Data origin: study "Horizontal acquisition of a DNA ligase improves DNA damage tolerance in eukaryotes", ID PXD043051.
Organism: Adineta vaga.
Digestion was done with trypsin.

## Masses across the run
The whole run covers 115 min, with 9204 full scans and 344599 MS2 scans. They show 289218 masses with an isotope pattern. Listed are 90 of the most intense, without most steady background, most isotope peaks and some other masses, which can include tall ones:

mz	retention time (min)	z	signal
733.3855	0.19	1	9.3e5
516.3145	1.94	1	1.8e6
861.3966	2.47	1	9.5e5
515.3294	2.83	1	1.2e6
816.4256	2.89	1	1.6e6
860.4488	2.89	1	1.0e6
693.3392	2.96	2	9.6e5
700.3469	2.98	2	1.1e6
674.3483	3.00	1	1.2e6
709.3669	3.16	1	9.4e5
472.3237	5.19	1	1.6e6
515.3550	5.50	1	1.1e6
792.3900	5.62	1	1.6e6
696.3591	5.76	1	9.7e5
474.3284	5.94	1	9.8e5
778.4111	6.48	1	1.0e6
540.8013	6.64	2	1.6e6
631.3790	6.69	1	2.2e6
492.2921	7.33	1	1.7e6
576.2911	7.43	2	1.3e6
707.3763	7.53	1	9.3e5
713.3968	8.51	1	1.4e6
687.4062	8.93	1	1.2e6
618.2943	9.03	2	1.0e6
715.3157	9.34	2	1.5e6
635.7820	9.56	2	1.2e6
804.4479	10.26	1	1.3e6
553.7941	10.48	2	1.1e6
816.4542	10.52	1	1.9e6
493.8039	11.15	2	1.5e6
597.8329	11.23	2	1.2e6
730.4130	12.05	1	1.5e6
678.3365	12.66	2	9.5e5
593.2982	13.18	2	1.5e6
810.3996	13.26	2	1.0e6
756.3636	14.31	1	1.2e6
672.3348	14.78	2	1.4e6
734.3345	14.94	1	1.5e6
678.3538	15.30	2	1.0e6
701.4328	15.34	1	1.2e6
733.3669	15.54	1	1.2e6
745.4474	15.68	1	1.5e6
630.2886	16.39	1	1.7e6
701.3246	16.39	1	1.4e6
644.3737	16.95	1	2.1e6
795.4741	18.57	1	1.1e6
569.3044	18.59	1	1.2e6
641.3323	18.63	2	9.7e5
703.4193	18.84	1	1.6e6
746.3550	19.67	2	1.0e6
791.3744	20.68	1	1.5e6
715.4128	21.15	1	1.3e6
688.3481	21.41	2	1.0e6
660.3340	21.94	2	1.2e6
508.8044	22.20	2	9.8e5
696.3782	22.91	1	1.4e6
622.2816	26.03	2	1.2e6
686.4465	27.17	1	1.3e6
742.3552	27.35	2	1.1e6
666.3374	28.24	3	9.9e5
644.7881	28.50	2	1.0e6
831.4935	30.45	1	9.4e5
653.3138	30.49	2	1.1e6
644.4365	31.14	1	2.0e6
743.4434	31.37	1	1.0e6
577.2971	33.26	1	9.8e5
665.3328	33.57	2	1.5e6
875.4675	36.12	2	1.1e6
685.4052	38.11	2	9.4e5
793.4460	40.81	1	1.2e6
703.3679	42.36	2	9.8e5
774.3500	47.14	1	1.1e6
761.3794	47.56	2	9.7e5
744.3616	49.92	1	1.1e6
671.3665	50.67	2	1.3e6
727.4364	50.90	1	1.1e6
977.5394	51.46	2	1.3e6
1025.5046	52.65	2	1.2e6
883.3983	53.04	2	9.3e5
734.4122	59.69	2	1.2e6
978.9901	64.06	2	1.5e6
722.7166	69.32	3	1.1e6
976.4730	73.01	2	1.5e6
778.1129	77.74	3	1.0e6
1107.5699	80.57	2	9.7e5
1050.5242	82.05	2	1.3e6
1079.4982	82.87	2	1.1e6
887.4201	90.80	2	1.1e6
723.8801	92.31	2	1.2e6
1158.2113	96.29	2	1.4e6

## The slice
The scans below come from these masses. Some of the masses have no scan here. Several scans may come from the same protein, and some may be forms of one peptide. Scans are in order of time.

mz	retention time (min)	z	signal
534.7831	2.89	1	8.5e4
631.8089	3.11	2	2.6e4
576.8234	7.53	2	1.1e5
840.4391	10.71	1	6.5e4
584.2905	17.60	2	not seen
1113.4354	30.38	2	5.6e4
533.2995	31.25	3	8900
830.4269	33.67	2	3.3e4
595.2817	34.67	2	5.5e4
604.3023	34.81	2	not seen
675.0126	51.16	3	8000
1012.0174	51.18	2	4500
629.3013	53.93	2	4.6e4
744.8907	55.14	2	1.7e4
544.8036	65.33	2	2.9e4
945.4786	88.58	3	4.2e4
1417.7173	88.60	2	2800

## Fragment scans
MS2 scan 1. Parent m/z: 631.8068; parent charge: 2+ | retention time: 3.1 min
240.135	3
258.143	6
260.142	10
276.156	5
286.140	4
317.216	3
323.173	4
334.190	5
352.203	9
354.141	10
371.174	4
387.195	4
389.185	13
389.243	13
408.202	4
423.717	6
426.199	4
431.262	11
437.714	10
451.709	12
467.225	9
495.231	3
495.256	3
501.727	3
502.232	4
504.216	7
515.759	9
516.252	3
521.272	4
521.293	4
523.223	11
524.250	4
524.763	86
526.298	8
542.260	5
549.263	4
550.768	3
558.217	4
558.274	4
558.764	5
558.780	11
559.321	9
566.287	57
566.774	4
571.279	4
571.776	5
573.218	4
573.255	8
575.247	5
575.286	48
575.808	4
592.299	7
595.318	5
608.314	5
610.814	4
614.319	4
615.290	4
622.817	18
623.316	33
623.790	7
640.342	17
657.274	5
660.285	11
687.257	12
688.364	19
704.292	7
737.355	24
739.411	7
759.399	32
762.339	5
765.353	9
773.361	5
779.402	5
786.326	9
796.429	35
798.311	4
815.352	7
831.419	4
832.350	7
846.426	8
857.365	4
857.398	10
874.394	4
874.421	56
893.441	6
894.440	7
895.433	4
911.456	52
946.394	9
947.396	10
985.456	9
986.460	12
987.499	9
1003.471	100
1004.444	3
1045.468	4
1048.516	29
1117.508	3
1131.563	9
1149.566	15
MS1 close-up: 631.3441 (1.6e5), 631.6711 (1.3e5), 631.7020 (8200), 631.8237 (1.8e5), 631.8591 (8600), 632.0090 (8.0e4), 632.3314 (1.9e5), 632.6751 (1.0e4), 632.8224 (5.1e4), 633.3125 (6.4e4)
Sequences that fit: {"MKQ[Deamidated]DAEQNVAK": "99%"}
Source protein: Coiled-coil domain-containing protein 151 (EDS130_LOCUS13410, A0A814A8K1, Adineta ricciae)
Fragment ions: 317.22 (y3); 431.26 (y4); 559.32 (y5); 688.36 (y6); 759.40 (y7); 874.42 (y8); 437.71 (y8 2+); 1003.47 (y9); 502.23 (y9 2+); 1131.56 (y10); 566.29 (y10 2+); 260.14 (b2); 389.19 (b3); 504.22 (b4); 575.25 (b5); 704.29 (b6); 832.35 (b7); 946.39 (b8); 1045.47 (b9); 558.76 (b10 2+); 857.40 (y8-NH3); 985.46 (y9-H2O); 986.46 (y9-NH3); 371.17 (b3-H2O); 558.22 (b5-NH3); 687.26 (b6-NH3); 947.40 (b8 iso1)

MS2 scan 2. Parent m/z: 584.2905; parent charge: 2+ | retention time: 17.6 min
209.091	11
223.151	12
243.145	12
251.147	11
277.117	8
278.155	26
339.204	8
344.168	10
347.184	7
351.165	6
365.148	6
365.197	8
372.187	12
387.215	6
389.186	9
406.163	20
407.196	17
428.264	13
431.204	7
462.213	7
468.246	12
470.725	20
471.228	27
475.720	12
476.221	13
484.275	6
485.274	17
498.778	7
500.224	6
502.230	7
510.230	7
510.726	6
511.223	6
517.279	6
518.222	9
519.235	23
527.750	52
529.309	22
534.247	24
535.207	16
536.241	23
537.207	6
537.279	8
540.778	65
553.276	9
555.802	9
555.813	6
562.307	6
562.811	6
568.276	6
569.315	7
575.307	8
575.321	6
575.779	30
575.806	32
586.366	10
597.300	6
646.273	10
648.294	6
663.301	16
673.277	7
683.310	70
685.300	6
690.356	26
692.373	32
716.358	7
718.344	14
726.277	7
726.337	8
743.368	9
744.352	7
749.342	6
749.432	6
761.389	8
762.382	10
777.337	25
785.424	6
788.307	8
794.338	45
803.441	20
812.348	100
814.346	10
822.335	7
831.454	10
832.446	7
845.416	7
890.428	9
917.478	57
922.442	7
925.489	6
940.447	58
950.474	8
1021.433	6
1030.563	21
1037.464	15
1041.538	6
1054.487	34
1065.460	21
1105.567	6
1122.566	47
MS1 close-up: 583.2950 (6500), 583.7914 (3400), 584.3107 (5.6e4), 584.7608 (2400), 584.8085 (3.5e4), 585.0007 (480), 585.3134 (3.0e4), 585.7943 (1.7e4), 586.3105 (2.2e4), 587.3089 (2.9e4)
Sequences that fit: {"LNKEFEEMK": "99%"}
Source protein: Coiled-coil domain-containing protein 151 (EDS130_LOCUS13410, A0A814A8K1, Adineta ricciae)
Fragment ions: 278.16 (y2); 407.20 (y3); 536.24 (y4); 683.31 (y5); 812.35 (y6); 940.45 (y7); 470.73 (y7 2+); 1054.49 (y8); 527.75 (y8 2+); 485.27 (b4); 761.39 (b6); 890.43 (b7); 389.19 (y3-H2O); 794.34 (y6-H2O); 922.44 (y7-H2O); 462.21 (y7-NH3 2+); 1037.46 (y8-NH3); 519.24 (y8-NH3 2+); 339.20 (b3-NH3); 468.25 (b4-NH3); 743.37 (b6-H2O); 744.35 (b6-NH3); 372.19 (b6-H2O 2+); 502.23 (b8-H2O 2+); 575.78 (prec-NH3 2+); 243.15 (int. NK); 277.12 (int. EF); 406.16 (int. EFE); 535.21 (int. EFEE); 537.21 (int. FEEM)

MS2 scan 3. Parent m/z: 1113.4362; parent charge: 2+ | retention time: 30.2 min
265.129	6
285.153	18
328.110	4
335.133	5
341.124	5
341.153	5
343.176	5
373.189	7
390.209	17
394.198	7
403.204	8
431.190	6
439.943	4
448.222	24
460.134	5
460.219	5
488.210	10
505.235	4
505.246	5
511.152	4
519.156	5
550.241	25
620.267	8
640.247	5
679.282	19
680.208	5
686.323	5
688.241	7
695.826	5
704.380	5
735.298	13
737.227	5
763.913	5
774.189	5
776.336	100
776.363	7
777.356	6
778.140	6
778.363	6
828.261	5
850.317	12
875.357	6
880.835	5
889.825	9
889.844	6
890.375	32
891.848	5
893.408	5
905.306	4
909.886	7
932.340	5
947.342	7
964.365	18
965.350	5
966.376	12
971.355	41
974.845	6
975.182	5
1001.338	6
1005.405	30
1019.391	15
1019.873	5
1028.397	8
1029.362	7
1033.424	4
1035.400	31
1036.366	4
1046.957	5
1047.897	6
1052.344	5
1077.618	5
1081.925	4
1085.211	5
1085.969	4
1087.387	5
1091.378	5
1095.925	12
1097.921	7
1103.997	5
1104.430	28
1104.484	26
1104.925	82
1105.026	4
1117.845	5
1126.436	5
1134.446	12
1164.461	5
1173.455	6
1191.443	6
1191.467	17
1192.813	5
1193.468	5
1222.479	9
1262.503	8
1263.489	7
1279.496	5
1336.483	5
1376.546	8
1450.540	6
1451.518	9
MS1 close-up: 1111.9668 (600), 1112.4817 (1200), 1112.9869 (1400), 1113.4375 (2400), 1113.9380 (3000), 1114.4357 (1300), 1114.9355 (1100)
Sequences that fit: {"GNIYGDDDNAGEDNPEC[Carbamidomethyl]QSR": "99%"}
Source protein: Coiled-coil domain-containing protein 151 (EDS130_LOCUS13410, A0A814A8K1, Adineta ricciae)
Fragment ions: 390.21 (y3); 550.24 (y4); 679.28 (y5); 776.34 (y6); 890.38 (y7); 1005.41 (y8); 1134.45 (y9); 1191.47 (y10); 1262.50 (y11); 1376.55 (y12); 889.83 (y16 2+); 971.36 (y17 2+); 285.15 (b3); 448.22 (b4); 505.25 (b5); 620.27 (b6); 735.30 (b7); 850.32 (b8); 964.37 (b9); 1035.40 (b10); 1336.48 (b13); 1450.54 (b14); 373.19 (y3-NH3); 1173.46 (y10-H2O); 880.84 (y16-H2O 2+); 1019.39 (y18-NH3 2+); 431.19 (b4-NH3); 488.21 (b5-NH3); 947.34 (b9-NH3); 1104.43 (prec-H2O 2+); 1104.93 (prec-NH3 2+)

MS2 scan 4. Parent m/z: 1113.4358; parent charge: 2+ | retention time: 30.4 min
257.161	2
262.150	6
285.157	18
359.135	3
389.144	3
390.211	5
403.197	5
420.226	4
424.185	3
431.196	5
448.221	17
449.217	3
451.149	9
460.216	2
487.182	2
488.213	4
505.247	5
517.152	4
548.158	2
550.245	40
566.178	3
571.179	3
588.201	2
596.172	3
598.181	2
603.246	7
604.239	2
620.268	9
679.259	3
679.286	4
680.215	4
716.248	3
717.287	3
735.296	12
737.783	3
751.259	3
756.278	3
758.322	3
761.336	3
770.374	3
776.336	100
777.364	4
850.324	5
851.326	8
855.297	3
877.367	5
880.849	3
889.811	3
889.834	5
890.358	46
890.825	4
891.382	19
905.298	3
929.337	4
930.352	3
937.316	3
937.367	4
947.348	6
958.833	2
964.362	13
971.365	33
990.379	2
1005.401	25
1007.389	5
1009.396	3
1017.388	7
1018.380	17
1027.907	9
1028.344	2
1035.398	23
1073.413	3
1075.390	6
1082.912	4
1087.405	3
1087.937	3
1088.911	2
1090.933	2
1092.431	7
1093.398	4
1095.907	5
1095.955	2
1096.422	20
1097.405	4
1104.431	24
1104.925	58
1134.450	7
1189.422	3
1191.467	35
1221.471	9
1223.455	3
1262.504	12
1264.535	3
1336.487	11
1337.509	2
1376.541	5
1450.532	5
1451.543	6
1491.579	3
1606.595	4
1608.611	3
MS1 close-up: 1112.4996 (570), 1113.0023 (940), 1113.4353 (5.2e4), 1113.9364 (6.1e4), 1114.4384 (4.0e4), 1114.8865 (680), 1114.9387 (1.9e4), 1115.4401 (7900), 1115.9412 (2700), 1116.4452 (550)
Same precursor as scan 3 and at about the same time. The peaks in common include scan 3's y6, y8, y9, y10, y11, y12, y16 2+ and y17 2+.
Sequences that fit: {"GNIYGDDDNAGEDNPEC[Carbamidomethyl]QSR": "99%"}
Source protein: Coiled-coil domain-containing protein 151 (EDS130_LOCUS13410, A0A814A8K1, Adineta ricciae)
Fragment ions: 262.15 (y2); 390.21 (y3); 550.25 (y4); 679.29 (y5); 776.34 (y6); 1005.40 (y8); 1134.45 (y9); 1191.47 (y10); 1262.50 (y11); 1376.54 (y12); 1491.58 (y13); 1606.60 (y14); 889.83 (y16 2+); 971.37 (y17 2+); 1027.91 (y18 2+); 285.16 (b3); 448.22 (b4); 505.25 (b5); 620.27 (b6); 735.30 (b7); 850.32 (b8); 964.36 (b9); 1035.40 (b10); 1092.43 (b11); 1221.47 (b12); 1336.49 (b13); 1450.53 (b14); 758.32 (y6-H2O); 737.78 (y13-NH3 2+); 431.20 (b4-NH3); 488.21 (b5-NH3); 603.25 (b6-NH3); 717.29 (b7-H2O); 947.35 (b9-NH3); 1017.39 (b10-H2O); 1018.38 (b10-NH3); 1075.39 (b11-NH3); 257.16 (a3); 420.23 (a4); 1104.43 (prec-H2O 2+); 1104.93 (prec-NH3 2+); 451.15 (int. YGDD); 1451.54 (b14 iso1)

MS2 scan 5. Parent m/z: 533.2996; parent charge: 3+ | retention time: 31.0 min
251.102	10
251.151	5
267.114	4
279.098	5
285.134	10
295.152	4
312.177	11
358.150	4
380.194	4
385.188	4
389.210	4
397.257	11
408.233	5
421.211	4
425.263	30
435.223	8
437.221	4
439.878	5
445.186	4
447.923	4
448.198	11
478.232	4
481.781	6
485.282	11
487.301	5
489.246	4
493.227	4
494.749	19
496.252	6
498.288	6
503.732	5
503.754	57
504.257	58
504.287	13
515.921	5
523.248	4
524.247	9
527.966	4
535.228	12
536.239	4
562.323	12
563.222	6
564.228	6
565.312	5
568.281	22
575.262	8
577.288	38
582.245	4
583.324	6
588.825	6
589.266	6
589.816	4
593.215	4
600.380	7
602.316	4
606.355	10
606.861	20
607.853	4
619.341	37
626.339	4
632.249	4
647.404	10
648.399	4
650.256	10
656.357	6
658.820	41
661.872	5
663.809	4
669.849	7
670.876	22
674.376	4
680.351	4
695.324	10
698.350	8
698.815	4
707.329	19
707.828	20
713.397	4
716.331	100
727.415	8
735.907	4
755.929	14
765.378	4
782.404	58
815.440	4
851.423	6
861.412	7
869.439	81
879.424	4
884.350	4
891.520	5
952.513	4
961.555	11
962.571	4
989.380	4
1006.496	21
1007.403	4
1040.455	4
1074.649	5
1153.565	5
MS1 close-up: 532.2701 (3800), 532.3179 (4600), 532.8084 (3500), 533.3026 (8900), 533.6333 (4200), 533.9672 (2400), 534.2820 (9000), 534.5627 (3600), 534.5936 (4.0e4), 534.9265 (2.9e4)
Sequences that fit: {"SGIEHLADKLHHLK": "90%"}
Source protein: Coiled-coil domain-containing protein 151 (EDS130_LOCUS13410, A0A814A8K1, Adineta ricciae)
Fragment ions: 397.26 (y3); 647.40 (y5); 961.56 (y8); 1074.65 (y9); 606.36 (y10 2+); 670.88 (y11 2+); 727.42 (y12 2+); 485.28 (y12 3+); 755.93 (y13 2+); 504.29 (y13 3+); 524.25 (b5); 669.85 (b12 2+); 661.87 (y11-H2O 2+); 496.25 (a5)

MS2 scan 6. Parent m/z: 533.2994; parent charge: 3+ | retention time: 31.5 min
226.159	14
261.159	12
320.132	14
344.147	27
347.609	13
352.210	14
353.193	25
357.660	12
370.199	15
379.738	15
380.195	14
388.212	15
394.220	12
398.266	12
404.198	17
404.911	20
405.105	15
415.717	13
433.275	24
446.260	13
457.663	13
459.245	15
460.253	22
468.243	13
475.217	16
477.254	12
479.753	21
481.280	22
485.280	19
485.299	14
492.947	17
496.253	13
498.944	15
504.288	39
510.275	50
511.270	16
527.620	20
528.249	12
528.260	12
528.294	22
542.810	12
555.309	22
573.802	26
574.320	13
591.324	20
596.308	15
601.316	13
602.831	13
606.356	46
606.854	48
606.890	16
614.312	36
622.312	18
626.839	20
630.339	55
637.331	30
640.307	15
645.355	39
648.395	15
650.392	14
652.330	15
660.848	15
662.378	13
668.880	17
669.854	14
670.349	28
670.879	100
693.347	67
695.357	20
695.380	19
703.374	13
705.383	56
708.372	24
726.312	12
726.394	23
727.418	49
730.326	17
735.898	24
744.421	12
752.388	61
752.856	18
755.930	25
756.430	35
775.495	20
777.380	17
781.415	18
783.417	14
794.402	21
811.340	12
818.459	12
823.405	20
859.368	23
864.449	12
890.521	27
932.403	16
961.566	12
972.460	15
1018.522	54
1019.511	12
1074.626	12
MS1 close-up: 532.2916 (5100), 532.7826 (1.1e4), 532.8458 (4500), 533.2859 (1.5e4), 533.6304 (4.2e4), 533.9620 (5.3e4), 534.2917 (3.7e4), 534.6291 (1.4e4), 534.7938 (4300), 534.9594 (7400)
The same precursor as scan 5 and at about the same time. Recurring here: scan 5's y8, y9, y10 2+, y11 2+, y12 2+, y12 3+, y13 2+ and y13 3+.
Sequences that fit: {"SGIEHLADKLHHLK": "99%"}
Source protein: Coiled-coil domain-containing protein 151 (EDS130_LOCUS13410, A0A814A8K1, Adineta ricciae)
Fragment ions: 775.50 (y6); 890.52 (y7); 961.57 (y8); 481.28 (y8 2+); 1074.63 (y9); 606.36 (y10 2+); 670.88 (y11 2+); 727.42 (y12 2+); 485.28 (y12 3+); 755.93 (y13 2+); 504.29 (y13 3+); 637.33 (b6); 708.37 (b7); 823.41 (b8); 601.32 (b11 2+); 669.85 (b12 2+); 726.39 (b13 2+); 379.74 (y6-NH3 2+); 660.85 (b12-H2O 2+); 527.62 (prec-NH3 3+); 380.20 (int. IEH); 388.21 (int. LHH); 606.85 (y10 2+ iso1); 756.43 (y13 2+ iso1)

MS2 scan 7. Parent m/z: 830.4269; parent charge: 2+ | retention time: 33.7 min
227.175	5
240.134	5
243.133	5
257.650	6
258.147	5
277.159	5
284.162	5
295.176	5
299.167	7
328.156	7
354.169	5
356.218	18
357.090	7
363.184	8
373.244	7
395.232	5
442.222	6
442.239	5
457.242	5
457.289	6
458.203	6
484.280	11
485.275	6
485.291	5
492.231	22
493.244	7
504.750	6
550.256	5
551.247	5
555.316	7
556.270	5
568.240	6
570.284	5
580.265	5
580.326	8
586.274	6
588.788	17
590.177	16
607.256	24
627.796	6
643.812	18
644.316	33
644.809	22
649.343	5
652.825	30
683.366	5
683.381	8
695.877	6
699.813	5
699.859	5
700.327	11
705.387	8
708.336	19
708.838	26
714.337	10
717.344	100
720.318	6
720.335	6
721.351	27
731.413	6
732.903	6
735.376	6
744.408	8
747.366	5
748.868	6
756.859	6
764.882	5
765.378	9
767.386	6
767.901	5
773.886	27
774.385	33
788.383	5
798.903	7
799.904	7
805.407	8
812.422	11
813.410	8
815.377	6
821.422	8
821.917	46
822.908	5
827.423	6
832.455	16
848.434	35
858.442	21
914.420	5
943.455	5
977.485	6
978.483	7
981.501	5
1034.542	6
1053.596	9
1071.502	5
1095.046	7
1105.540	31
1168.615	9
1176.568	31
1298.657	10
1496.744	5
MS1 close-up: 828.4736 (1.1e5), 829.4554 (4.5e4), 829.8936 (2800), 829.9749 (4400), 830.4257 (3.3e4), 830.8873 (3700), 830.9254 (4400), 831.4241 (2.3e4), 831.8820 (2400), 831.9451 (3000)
Sequences that fit: {"ILEQAQEKLDESEK": "99%"}
Source protein: Coiled-coil domain-containing protein 151 (EDS130_LOCUS13410, A0A814A8K1, Adineta ricciae)
Fragment ions: 363.18 (y3); 492.23 (y4); 607.26 (y5); 720.34 (y6); 848.43 (y7); 977.49 (y8); 1105.54 (y9); 1176.57 (y10); 588.79 (y10 2+); 652.83 (y11 2+); 717.34 (y12 2+); 773.89 (y13 2+); 227.18 (b2); 356.22 (b3); 484.28 (b4); 555.32 (b5); 683.37 (b6); 812.42 (b7); 1053.60 (b9); 1168.62 (b10); 649.34 (b11 2+); 258.15 (y2-H2O); 643.81 (y11-H2O 2+); 644.32 (y11-NH3 2+); 708.34 (y12-H2O 2+); 708.84 (y12-NH3 2+); 764.88 (y13-H2O 2+); 765.38 (y13-NH3 2+); 748.87 (b13-NH3 2+); 821.42 (prec-H2O 2+); 821.92 (prec-NH3 2+); 243.13 (int. LE); 457.24 (int. AQEK); 774.39 (y13 2+ iso1); 978.48 (y8 iso1)

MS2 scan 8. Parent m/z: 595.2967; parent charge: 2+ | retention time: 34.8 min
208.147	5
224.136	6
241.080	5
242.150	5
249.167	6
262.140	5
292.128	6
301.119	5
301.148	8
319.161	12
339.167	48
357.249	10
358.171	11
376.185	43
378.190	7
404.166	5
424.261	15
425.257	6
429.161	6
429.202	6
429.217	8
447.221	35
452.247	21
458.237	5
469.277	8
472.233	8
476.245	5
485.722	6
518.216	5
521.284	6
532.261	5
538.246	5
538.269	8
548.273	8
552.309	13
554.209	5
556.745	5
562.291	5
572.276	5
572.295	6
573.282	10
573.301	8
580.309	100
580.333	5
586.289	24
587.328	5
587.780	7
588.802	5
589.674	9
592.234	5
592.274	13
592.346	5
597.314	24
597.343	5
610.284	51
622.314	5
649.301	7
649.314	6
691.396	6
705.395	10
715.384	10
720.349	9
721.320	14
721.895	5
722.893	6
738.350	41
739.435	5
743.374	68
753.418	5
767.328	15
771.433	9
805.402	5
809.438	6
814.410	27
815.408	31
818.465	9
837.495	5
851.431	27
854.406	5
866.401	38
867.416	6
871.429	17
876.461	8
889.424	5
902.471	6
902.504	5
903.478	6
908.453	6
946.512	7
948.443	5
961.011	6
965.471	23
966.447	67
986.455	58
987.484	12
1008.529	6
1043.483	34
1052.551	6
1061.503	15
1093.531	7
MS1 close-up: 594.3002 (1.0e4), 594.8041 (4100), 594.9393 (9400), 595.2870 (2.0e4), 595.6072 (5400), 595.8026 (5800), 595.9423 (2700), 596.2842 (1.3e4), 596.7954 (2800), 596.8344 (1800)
Sequences that fit: {"QLD[Dehydrated]LQYAGDGK": "75%"}
Source protein: Coiled-coil domain-containing protein 151 (EDS130_LOCUS13410, A0A814A8K1, Adineta ricciae), if the peptide is right
Fragment ions: 319.16 (y3); 376.19 (y4); 447.22 (y5); 610.28 (y6); 738.35 (y7); 851.43 (y8); 948.44 (y9); 242.15 (b2); 339.17 (b3); 452.25 (b4); 580.31 (b5); 743.37 (b6); 814.41 (b7); 871.43 (b8); 986.46 (b9); 1043.48 (b10); 301.15 (y3-H2O); 358.17 (y4-H2O); 592.27 (y6-H2O); 721.32 (y7-NH3); 224.14 (b2-H2O); 854.41 (b8-NH3); 715.38 (a6); 586.29 (prec-H2O 2+); 292.13 (int. QY)

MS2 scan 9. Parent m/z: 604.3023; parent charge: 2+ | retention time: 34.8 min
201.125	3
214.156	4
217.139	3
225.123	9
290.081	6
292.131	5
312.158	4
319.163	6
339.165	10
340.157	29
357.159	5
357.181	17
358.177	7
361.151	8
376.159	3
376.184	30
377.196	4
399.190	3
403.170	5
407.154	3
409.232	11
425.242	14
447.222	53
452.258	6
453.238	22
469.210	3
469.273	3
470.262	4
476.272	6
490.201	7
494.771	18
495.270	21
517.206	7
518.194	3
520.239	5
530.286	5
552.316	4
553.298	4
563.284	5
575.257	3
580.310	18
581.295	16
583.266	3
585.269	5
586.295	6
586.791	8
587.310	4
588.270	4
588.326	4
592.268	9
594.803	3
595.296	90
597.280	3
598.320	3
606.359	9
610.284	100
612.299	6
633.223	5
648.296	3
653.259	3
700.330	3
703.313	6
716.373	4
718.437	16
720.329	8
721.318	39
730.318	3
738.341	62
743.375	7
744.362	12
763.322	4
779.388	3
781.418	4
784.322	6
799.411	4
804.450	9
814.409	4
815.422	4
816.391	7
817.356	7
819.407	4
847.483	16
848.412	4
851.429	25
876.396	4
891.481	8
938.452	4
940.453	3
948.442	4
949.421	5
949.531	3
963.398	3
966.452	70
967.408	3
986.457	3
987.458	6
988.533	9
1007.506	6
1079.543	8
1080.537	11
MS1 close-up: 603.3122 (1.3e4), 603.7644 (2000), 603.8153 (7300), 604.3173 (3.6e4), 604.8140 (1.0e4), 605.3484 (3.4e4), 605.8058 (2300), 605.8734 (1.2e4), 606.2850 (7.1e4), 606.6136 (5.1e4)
Sequences that fit: {"QLDLQYAGDGK": "99%"}
Source protein: Coiled-coil domain-containing protein 151 (EDS130_LOCUS13410, A0A814A8K1, Adineta ricciae)
Fragment ions: 319.16 (y3); 376.18 (y4); 447.22 (y5); 610.28 (y6); 738.34 (y7); 851.43 (y8); 966.45 (y9); 1079.54 (y10); 357.18 (b3); 470.26 (b4); 598.32 (b5); 358.18 (y4-H2O); 592.27 (y6-H2O); 720.33 (y7-H2O); 721.32 (y7-NH3); 948.44 (y9-H2O); 949.42 (y9-NH3); 225.12 (b2-NH3); 339.17 (b3-H2O); 340.16 (b3-NH3); 452.26 (b4-H2O); 453.24 (b4-NH3); 580.31 (b5-H2O); 581.30 (b5-NH3); 743.38 (b6-H2O); 744.36 (b6-NH3); 814.41 (b7-H2O); 986.46 (b9-H2O); 214.16 (a2); 595.30 (prec-H2O 2+); 292.13 (int. QY); 407.15 (int. YAGD); 520.24 (int. DLQY)

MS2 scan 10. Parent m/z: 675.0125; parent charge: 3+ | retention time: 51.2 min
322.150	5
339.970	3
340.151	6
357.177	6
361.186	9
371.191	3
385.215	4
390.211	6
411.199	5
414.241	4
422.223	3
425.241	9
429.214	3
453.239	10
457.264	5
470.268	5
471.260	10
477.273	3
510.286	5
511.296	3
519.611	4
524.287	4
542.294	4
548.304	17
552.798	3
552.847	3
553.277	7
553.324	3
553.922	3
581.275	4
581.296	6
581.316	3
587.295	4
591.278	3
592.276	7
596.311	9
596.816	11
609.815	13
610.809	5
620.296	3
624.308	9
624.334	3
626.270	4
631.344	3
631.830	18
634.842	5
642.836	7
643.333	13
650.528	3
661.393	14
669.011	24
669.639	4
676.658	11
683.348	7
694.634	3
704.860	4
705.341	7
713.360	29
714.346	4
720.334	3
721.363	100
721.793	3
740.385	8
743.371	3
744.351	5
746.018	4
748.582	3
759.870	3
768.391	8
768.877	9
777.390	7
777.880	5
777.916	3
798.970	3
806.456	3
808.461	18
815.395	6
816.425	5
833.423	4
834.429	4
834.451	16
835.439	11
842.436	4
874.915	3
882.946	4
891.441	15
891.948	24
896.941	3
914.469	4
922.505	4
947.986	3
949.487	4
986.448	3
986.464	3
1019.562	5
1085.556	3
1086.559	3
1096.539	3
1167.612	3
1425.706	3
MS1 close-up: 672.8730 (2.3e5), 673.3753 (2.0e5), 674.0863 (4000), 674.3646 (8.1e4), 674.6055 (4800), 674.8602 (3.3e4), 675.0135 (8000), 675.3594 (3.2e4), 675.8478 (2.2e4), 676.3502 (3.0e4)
Sequences that fit: {"QLDLQYAGDGKLPAYNTR": "99%"}
Source protein: Coiled-coil domain-containing protein 151 (EDS130_LOCUS13410, A0A814A8K1, Adineta ricciae)
Fragment ions: 390.21 (y3); 553.28 (y4); 624.31 (y5); 721.36 (y6); 361.19 (y6 2+); 834.45 (y7); 1019.56 (y9); 510.29 (y9 2+); 596.31 (y11 2+); 631.83 (y12 2+); 1425.71 (y13); 713.36 (y13 2+); 777.39 (y14 2+); 891.44 (y16 2+); 947.99 (y17 2+); 357.18 (b3); 768.39 (y14-H2O 2+); 768.88 (y14-NH3 2+); 340.15 (b3-NH3); 453.24 (b4-NH3); 581.30 (b5-NH3); 743.37 (b6-H2O); 744.35 (b6-NH3); 815.40 (b7-NH3); 986.46 (b9-H2O); 642.84 (b12-H2O 2+); 643.33 (b12-NH3 2+); 669.01 (prec-H2O 3+); 596.82 (y11 2+ iso1); 891.95 (y16 2+ iso1)

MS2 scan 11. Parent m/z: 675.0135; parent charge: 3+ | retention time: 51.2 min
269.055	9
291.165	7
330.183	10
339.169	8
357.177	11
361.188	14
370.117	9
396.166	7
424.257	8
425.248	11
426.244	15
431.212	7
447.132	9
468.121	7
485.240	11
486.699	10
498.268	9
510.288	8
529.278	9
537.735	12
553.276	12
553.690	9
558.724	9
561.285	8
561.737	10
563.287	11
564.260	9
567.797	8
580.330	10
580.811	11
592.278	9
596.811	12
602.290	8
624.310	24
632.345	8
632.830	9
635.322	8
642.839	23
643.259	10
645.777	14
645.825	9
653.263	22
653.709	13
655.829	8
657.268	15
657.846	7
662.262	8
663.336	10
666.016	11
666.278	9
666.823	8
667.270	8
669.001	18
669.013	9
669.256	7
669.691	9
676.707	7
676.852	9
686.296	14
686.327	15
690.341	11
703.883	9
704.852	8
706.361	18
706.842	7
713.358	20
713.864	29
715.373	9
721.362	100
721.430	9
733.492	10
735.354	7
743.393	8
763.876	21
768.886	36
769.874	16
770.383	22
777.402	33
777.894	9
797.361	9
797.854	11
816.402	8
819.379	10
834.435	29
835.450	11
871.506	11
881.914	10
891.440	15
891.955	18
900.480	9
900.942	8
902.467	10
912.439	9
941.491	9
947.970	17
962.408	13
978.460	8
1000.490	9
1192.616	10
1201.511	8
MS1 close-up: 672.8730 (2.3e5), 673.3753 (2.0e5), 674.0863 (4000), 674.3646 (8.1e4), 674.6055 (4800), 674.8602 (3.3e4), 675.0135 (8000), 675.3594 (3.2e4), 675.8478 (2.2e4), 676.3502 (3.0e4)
Same precursor as scan 10 and at about the same time. Shared peaks include scan 10's y6, y6 2+, y7, y9 2+, y13 2+, y14 2+, y16 2+ and y17 2+.
Sequences that fit: {"QLDLQYAGDGKLPAYNTR": "99%"}
Source protein: Coiled-coil domain-containing protein 151 (EDS130_LOCUS13410, A0A814A8K1, Adineta ricciae)
Fragment ions: 553.28 (y4); 624.31 (y5); 721.36 (y6); 361.19 (y6 2+); 834.44 (y7); 510.29 (y9 2+); 567.80 (y10 2+); 713.36 (y13 2+); 777.40 (y14 2+); 891.44 (y16 2+); 947.97 (y17 2+); 357.18 (b3); 704.85 (y13-NH3 2+); 768.89 (y14-NH3 2+); 339.17 (b3-H2O); 642.84 (b12-H2O 2+); 669.01 (prec-H2O 3+); 713.86 (y13 2+ iso1)

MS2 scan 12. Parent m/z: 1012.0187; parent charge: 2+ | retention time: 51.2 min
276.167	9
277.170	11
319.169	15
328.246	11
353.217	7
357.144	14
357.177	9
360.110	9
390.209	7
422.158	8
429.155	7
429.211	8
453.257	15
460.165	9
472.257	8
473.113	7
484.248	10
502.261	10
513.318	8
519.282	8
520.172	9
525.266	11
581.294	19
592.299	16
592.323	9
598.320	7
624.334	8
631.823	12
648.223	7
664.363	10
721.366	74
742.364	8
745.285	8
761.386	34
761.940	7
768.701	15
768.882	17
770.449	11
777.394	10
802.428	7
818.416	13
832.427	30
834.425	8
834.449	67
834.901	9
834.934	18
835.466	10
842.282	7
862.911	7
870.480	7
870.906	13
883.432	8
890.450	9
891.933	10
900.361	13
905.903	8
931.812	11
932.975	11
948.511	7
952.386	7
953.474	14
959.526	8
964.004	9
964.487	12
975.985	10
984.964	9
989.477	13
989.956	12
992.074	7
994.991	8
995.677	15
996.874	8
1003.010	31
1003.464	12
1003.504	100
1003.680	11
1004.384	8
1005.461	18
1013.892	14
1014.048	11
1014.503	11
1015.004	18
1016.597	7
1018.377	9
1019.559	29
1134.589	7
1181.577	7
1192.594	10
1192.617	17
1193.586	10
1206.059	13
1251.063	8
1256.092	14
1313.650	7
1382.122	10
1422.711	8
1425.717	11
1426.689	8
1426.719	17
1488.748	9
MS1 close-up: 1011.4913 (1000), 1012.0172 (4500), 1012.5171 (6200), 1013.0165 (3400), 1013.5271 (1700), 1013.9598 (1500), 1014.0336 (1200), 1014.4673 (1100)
Same neutral mass as scan 11, at another charge and at about the same time. The peaks in common include that scan's b3, y6, y7 and y14 2+.
Sequences that fit: {"QLDLQYAGDGKLPAYNTR": "99%"}
Source protein: Coiled-coil domain-containing protein 151 (EDS130_LOCUS13410, A0A814A8K1, Adineta ricciae)
Fragment ions: 276.17 (y2); 390.21 (y3); 721.37 (y6); 834.45 (y7); 1019.56 (y9); 1134.59 (y10); 631.82 (y12 2+); 1425.72 (y13); 777.39 (y14 2+); 357.18 (b3); 598.32 (b5); 761.39 (b6); 832.43 (b7); 768.88 (y14-NH3 2+); 581.29 (b5-NH3); 1003.01 (prec-H2O 2+); 1003.50 (prec-NH3 2+); 1426.72 (y13 iso1)

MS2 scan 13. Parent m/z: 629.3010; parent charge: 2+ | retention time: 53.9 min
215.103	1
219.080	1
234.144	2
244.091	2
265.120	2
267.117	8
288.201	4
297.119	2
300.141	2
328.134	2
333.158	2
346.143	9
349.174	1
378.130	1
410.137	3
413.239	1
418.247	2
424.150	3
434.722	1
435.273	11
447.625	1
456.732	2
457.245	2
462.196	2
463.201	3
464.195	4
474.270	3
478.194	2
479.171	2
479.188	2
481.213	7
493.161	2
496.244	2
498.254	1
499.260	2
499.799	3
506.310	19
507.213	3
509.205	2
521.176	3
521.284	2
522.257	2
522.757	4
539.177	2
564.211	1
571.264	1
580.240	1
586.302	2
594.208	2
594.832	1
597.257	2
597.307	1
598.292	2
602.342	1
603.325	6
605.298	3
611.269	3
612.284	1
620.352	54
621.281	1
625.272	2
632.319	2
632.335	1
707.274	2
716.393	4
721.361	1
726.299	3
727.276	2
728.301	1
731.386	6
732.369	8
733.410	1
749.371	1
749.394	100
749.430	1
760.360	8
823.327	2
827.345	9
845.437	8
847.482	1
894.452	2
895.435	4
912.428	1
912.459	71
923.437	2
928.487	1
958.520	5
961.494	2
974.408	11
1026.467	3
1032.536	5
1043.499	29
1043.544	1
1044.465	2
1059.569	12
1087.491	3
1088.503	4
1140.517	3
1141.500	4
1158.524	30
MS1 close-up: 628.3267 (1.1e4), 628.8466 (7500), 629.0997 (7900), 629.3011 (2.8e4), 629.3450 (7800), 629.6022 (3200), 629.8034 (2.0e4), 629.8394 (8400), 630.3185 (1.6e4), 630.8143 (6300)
Sequences that fit: {"VDMYENAFIR": "99%"}
Source protein: Coiled-coil domain-containing protein 151 (EDS130_LOCUS13410, A0A814A8K1, Adineta ricciae)
Fragment ions: 288.20 (y2); 435.27 (y3); 506.31 (y4); 620.35 (y5); 749.39 (y6); 912.46 (y7); 456.73 (y7 2+); 1043.50 (y8); 522.26 (y8 2+); 1158.52 (y9); 215.10 (b2); 346.14 (b3); 509.21 (b4); 823.33 (b7); 418.25 (y3-NH3); 603.33 (y5-NH3); 731.39 (y6-H2O); 732.37 (y6-NH3); 894.45 (y7-H2O); 895.44 (y7-NH3); 1026.47 (y8-NH3); 1140.52 (y9-H2O); 1141.50 (y9-NH3); 328.13 (b3-H2O); 481.21 (a4); 244.09 (int. EN); 333.16 (int. NAF); 410.14 (int. DMY); 462.20 (int. ENAF); 478.19 (int. YENA); 539.18 (int. DMYE)

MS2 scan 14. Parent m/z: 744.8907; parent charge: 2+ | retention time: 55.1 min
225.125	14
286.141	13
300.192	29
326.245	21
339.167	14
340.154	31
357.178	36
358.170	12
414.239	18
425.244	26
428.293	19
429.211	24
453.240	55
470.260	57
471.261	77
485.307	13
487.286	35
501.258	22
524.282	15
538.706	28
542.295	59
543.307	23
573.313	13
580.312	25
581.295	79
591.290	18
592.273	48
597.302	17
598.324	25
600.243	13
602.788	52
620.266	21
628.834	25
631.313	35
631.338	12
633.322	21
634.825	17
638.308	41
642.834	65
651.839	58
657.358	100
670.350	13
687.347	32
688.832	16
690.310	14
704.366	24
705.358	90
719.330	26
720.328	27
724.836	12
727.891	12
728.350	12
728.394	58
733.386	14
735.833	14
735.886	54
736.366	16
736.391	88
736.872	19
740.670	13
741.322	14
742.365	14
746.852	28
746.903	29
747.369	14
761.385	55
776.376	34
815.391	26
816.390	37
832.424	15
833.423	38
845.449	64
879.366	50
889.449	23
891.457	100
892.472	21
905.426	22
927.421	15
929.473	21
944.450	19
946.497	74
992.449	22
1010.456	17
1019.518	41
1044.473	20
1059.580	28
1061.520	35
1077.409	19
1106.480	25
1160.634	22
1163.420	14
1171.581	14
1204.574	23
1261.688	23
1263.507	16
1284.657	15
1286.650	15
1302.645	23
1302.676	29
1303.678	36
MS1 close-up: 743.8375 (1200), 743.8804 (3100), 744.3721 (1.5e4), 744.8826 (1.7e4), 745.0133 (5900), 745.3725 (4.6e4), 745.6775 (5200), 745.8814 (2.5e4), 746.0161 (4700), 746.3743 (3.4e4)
Relative to scan 9, this peptide measures about 281.18 Da heavier. Shared peaks include scan 9's b3, b4 and b5. Shifted by that mass: scan 9's y4 to 657.36 (y7 here), y5 to 728.39 (y8 here), y6 to 891.46 (y9 here), y7 to 1019.52 (y10 here).
Sequences that fit: {"QLDLQYAGDGKLPA": "99%"}
Source protein: Coiled-coil domain-containing protein 151 (EDS130_LOCUS13410, A0A814A8K1, Adineta ricciae)
Fragment ions: 300.19 (y3); 428.29 (y4); 485.31 (y5); 657.36 (y7); 728.39 (y8); 891.46 (y9); 1019.52 (y10); 357.18 (b3); 470.26 (b4); 598.32 (b5); 761.39 (b6); 832.42 (b7); 889.45 (b8); 1302.68 (b12); 651.84 (b12 2+); 501.26 (y10-H2O 2+); 225.13 (b2-NH3); 339.17 (b3-H2O); 340.15 (b3-NH3); 453.24 (b4-NH3); 580.31 (b5-H2O); 581.30 (b5-NH3); 815.39 (b7-NH3); 1044.47 (b10-NH3); 1171.58 (b11-H2O); 1284.66 (b12-H2O); 642.83 (b12-H2O 2+); 733.39 (a6); 735.89 (prec-H2O 2+); 736.37 (prec-NH3 2+); 358.17 (int. GDGK); 414.24 (int. DGKL); 736.39 (prec-H2O 2+ iso1); 736.87 (prec-NH3 2+ iso1); 1303.68 (b12 iso1)

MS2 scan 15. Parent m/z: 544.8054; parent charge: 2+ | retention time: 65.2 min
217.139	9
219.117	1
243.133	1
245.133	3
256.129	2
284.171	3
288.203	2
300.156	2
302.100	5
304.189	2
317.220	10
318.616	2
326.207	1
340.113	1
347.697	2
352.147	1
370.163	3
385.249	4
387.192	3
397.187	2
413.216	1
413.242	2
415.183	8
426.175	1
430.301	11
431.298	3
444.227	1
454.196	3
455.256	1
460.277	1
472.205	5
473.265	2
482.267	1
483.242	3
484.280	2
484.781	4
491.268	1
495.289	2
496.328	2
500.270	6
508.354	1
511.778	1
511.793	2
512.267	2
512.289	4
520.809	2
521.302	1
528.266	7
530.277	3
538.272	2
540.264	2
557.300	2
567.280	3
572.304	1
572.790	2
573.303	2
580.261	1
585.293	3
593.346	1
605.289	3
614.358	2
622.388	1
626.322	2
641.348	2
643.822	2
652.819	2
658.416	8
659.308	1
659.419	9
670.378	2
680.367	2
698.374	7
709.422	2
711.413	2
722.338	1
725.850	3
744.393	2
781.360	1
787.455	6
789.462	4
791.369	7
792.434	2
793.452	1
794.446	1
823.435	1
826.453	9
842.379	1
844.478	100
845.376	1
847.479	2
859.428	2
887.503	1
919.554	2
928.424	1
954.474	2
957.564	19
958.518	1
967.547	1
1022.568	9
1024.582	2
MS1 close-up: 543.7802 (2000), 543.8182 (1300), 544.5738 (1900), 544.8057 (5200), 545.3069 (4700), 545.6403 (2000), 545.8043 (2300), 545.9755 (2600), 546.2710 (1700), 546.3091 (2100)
Sequences that fit: {"MIGEDLIGLK": "99%"}
Source protein: Coiled-coil domain-containing protein 151 (EDS130_LOCUS13410, A0A814A8K1, Adineta ricciae)
Fragment ions: 317.22 (y3); 430.30 (y4); 658.42 (y6); 787.46 (y7); 844.48 (y8); 957.56 (y9); 245.13 (b2); 659.31 (b6); 217.14 (a2); 300.16 (int. IGE); 302.10 (int. GED); 415.18 (int. IGED)

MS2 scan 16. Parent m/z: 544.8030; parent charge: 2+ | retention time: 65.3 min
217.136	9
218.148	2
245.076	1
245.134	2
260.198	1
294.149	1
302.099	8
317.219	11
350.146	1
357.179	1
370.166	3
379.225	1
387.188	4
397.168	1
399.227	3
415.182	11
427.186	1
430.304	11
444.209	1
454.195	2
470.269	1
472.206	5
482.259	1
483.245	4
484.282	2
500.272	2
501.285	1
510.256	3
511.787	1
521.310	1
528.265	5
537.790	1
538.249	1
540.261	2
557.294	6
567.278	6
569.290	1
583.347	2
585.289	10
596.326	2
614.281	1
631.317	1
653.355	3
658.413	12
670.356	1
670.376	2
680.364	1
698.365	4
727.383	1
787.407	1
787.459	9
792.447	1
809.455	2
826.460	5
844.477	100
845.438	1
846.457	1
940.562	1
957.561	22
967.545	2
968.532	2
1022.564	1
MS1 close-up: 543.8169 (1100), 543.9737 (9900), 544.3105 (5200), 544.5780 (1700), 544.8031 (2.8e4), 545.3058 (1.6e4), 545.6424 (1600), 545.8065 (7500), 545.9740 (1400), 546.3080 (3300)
Same precursor as scan 15 and at about the same time. The peaks in common include that scan's b2, y3, y4, y6, y7, y8 and y9.
Sequences that fit: {"MIGEDLIGLK": "99%"}
Source protein: Coiled-coil domain-containing protein 151 (EDS130_LOCUS13410, A0A814A8K1, Adineta ricciae)
Fragment ions: 260.20 (y2); 317.22 (y3); 430.30 (y4); 658.41 (y6); 787.46 (y7); 844.48 (y8); 957.56 (y9); 245.13 (b2); 826.46 (y8-H2O); 217.14 (a2); 245.08 (int. ED); 302.10 (int. GED); 399.23 (int. DLIG); 415.18 (int. IGED)

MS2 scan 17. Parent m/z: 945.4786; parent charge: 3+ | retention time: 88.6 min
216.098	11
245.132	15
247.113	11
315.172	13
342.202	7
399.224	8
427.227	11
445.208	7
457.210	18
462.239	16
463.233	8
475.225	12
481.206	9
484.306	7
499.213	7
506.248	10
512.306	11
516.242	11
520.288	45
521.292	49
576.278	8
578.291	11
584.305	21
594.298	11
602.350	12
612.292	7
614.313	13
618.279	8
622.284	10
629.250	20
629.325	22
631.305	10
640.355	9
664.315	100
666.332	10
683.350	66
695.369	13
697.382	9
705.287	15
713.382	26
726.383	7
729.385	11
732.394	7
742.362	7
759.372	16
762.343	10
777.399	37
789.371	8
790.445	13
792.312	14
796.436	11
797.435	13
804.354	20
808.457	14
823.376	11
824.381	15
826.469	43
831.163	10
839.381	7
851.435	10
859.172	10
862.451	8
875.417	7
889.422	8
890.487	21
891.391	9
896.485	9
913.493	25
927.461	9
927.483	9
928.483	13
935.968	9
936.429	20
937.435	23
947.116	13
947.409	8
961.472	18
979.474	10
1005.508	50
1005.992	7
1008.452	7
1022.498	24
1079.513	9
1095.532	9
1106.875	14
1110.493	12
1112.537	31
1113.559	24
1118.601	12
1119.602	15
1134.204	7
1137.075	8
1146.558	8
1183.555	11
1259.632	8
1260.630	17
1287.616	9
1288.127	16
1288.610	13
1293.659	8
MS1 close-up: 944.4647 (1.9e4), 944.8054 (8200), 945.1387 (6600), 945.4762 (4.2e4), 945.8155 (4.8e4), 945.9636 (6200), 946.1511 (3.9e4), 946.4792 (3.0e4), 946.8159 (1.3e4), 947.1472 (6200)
Sequences that fit: {"SQVPTTVISPQSNDYVLDLLGTTEEK": "90%"}
Source protein: Coiled-coil domain-containing protein 151 (EDS130_LOCUS13410, A0A814A8K1, Adineta ricciae)
Fragment ions: 506.25 (y4); 664.32 (y6); 777.40 (y7); 890.49 (y8); 1005.51 (y9); 1118.60 (y10); 961.47 (y17 2+); 1260.63 (y23 2+); 216.10 (b2); 315.17 (b3); 614.31 (b6); 713.38 (b7); 826.47 (b8); 913.49 (b9); 695.37 (b7-H2O); 808.46 (b8-H2O); 896.49 (b9-NH3); 342.20 (int. LDL); 399.22 (int. VPTT); 512.31 (int. PTTVI); 705.29 (int. PQSNDY); 1119.60 (y10 iso1)

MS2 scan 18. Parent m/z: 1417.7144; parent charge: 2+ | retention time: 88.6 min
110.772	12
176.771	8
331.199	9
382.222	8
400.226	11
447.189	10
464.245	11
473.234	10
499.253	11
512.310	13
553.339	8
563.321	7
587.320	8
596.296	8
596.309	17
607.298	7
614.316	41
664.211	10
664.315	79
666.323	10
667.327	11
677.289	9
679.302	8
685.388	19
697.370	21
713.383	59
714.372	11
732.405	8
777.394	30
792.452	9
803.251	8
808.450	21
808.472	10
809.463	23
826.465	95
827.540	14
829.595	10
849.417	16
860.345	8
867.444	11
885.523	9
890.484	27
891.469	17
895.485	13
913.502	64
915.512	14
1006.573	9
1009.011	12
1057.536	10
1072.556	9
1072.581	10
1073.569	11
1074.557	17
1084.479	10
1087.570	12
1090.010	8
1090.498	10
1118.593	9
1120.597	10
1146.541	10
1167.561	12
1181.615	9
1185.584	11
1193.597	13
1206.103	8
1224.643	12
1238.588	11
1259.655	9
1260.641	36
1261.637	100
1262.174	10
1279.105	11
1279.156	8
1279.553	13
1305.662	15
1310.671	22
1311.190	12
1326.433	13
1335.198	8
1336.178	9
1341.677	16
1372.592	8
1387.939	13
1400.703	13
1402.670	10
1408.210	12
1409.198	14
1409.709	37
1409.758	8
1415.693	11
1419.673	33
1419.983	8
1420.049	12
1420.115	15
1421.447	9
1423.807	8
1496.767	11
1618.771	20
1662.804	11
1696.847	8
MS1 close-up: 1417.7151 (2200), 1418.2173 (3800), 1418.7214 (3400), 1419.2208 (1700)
Same neutral mass as scan 17, at another charge and at about the same time. Shared peaks include scan 17's b7, b8, b9, y6, y7, y8, y10 and y23 2+.
Sequences that fit: {"SQVPTTVISPQSNDYVLDLLGTTEEK": "90%"}
Source protein: Coiled-coil domain-containing protein 151 (EDS130_LOCUS13410, A0A814A8K1, Adineta ricciae)
Fragment ions: 607.30 (y5); 664.32 (y6); 777.39 (y7); 890.48 (y8); 1118.59 (y10); 1696.85 (y15); 1260.64 (y23 2+); 614.32 (b6); 713.38 (b7); 826.47 (b8); 913.50 (b9); 596.31 (b6-H2O); 808.45 (b8-H2O); 895.49 (b9-H2O); 1120.60 (b11-H2O); 685.39 (a7); 1409.20 (prec-NH3 2+); 512.31 (int. PTTVI); 1409.71 (prec-NH3 2+ iso1)

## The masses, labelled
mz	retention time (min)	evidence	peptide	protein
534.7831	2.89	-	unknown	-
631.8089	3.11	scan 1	MKQ[Deamidated]DAEQNVAK	Coiled-coil domain-containing protein 151 (A0A814A8K1)
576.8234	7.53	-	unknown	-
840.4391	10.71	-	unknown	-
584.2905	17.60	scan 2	LNKEFEEMK	Coiled-coil domain-containing protein 151 (A0A814A8K1)
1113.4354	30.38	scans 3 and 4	GNIYGDDDNAGEDNPEC[Carbamidomethyl]QSR	Coiled-coil domain-containing protein 151 (A0A814A8K1)
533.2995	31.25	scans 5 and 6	SGIEHLADKLHHLK	Coiled-coil domain-containing protein 151 (A0A814A8K1)
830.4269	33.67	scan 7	ILEQAQEKLDESEK	Coiled-coil domain-containing protein 151 (A0A814A8K1)
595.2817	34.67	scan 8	QLD[Dehydrated]LQYAGDGK (uncertain)	Coiled-coil domain-containing protein 151 (A0A814A8K1), if the peptide is right
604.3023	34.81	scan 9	QLDLQYAGDGK	Coiled-coil domain-containing protein 151 (A0A814A8K1)
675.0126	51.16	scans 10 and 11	QLDLQYAGDGKLPAYNTR	Coiled-coil domain-containing protein 151 (A0A814A8K1)
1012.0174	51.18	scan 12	QLDLQYAGDGKLPAYNTR	Coiled-coil domain-containing protein 151 (A0A814A8K1)
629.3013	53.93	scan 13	VDMYENAFIR	Coiled-coil domain-containing protein 151 (A0A814A8K1)
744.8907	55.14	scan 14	QLDLQYAGDGKLPA	Coiled-coil domain-containing protein 151 (A0A814A8K1)
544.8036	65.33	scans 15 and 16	MIGEDLIGLK	Coiled-coil domain-containing protein 151 (A0A814A8K1)
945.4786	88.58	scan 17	SQVPTTVISPQSNDYVLDLLGTTEEK	Coiled-coil domain-containing protein 151 (A0A814A8K1)
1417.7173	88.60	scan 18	SQVPTTVISPQSNDYVLDLLGTTEEK	Coiled-coil domain-containing protein 151 (A0A814A8K1)

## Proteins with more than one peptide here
- Scans 1, 2, 3, 4, 5, 6, 7, 9, 10, 11, 12, 13, 14, 15, 16, 17 and 18: 11 peptides of Coiled-coil domain-containing protein 151 (EDS130_LOCUS13410, A0A814A8K1, Adineta ricciae). These scans cover residues 312-321, 351-361, 369-377, 390-403, 424-437, 441-466, 488-505, 514-533 and 538-547 of its 558 residues. Scan 8 may belong here too.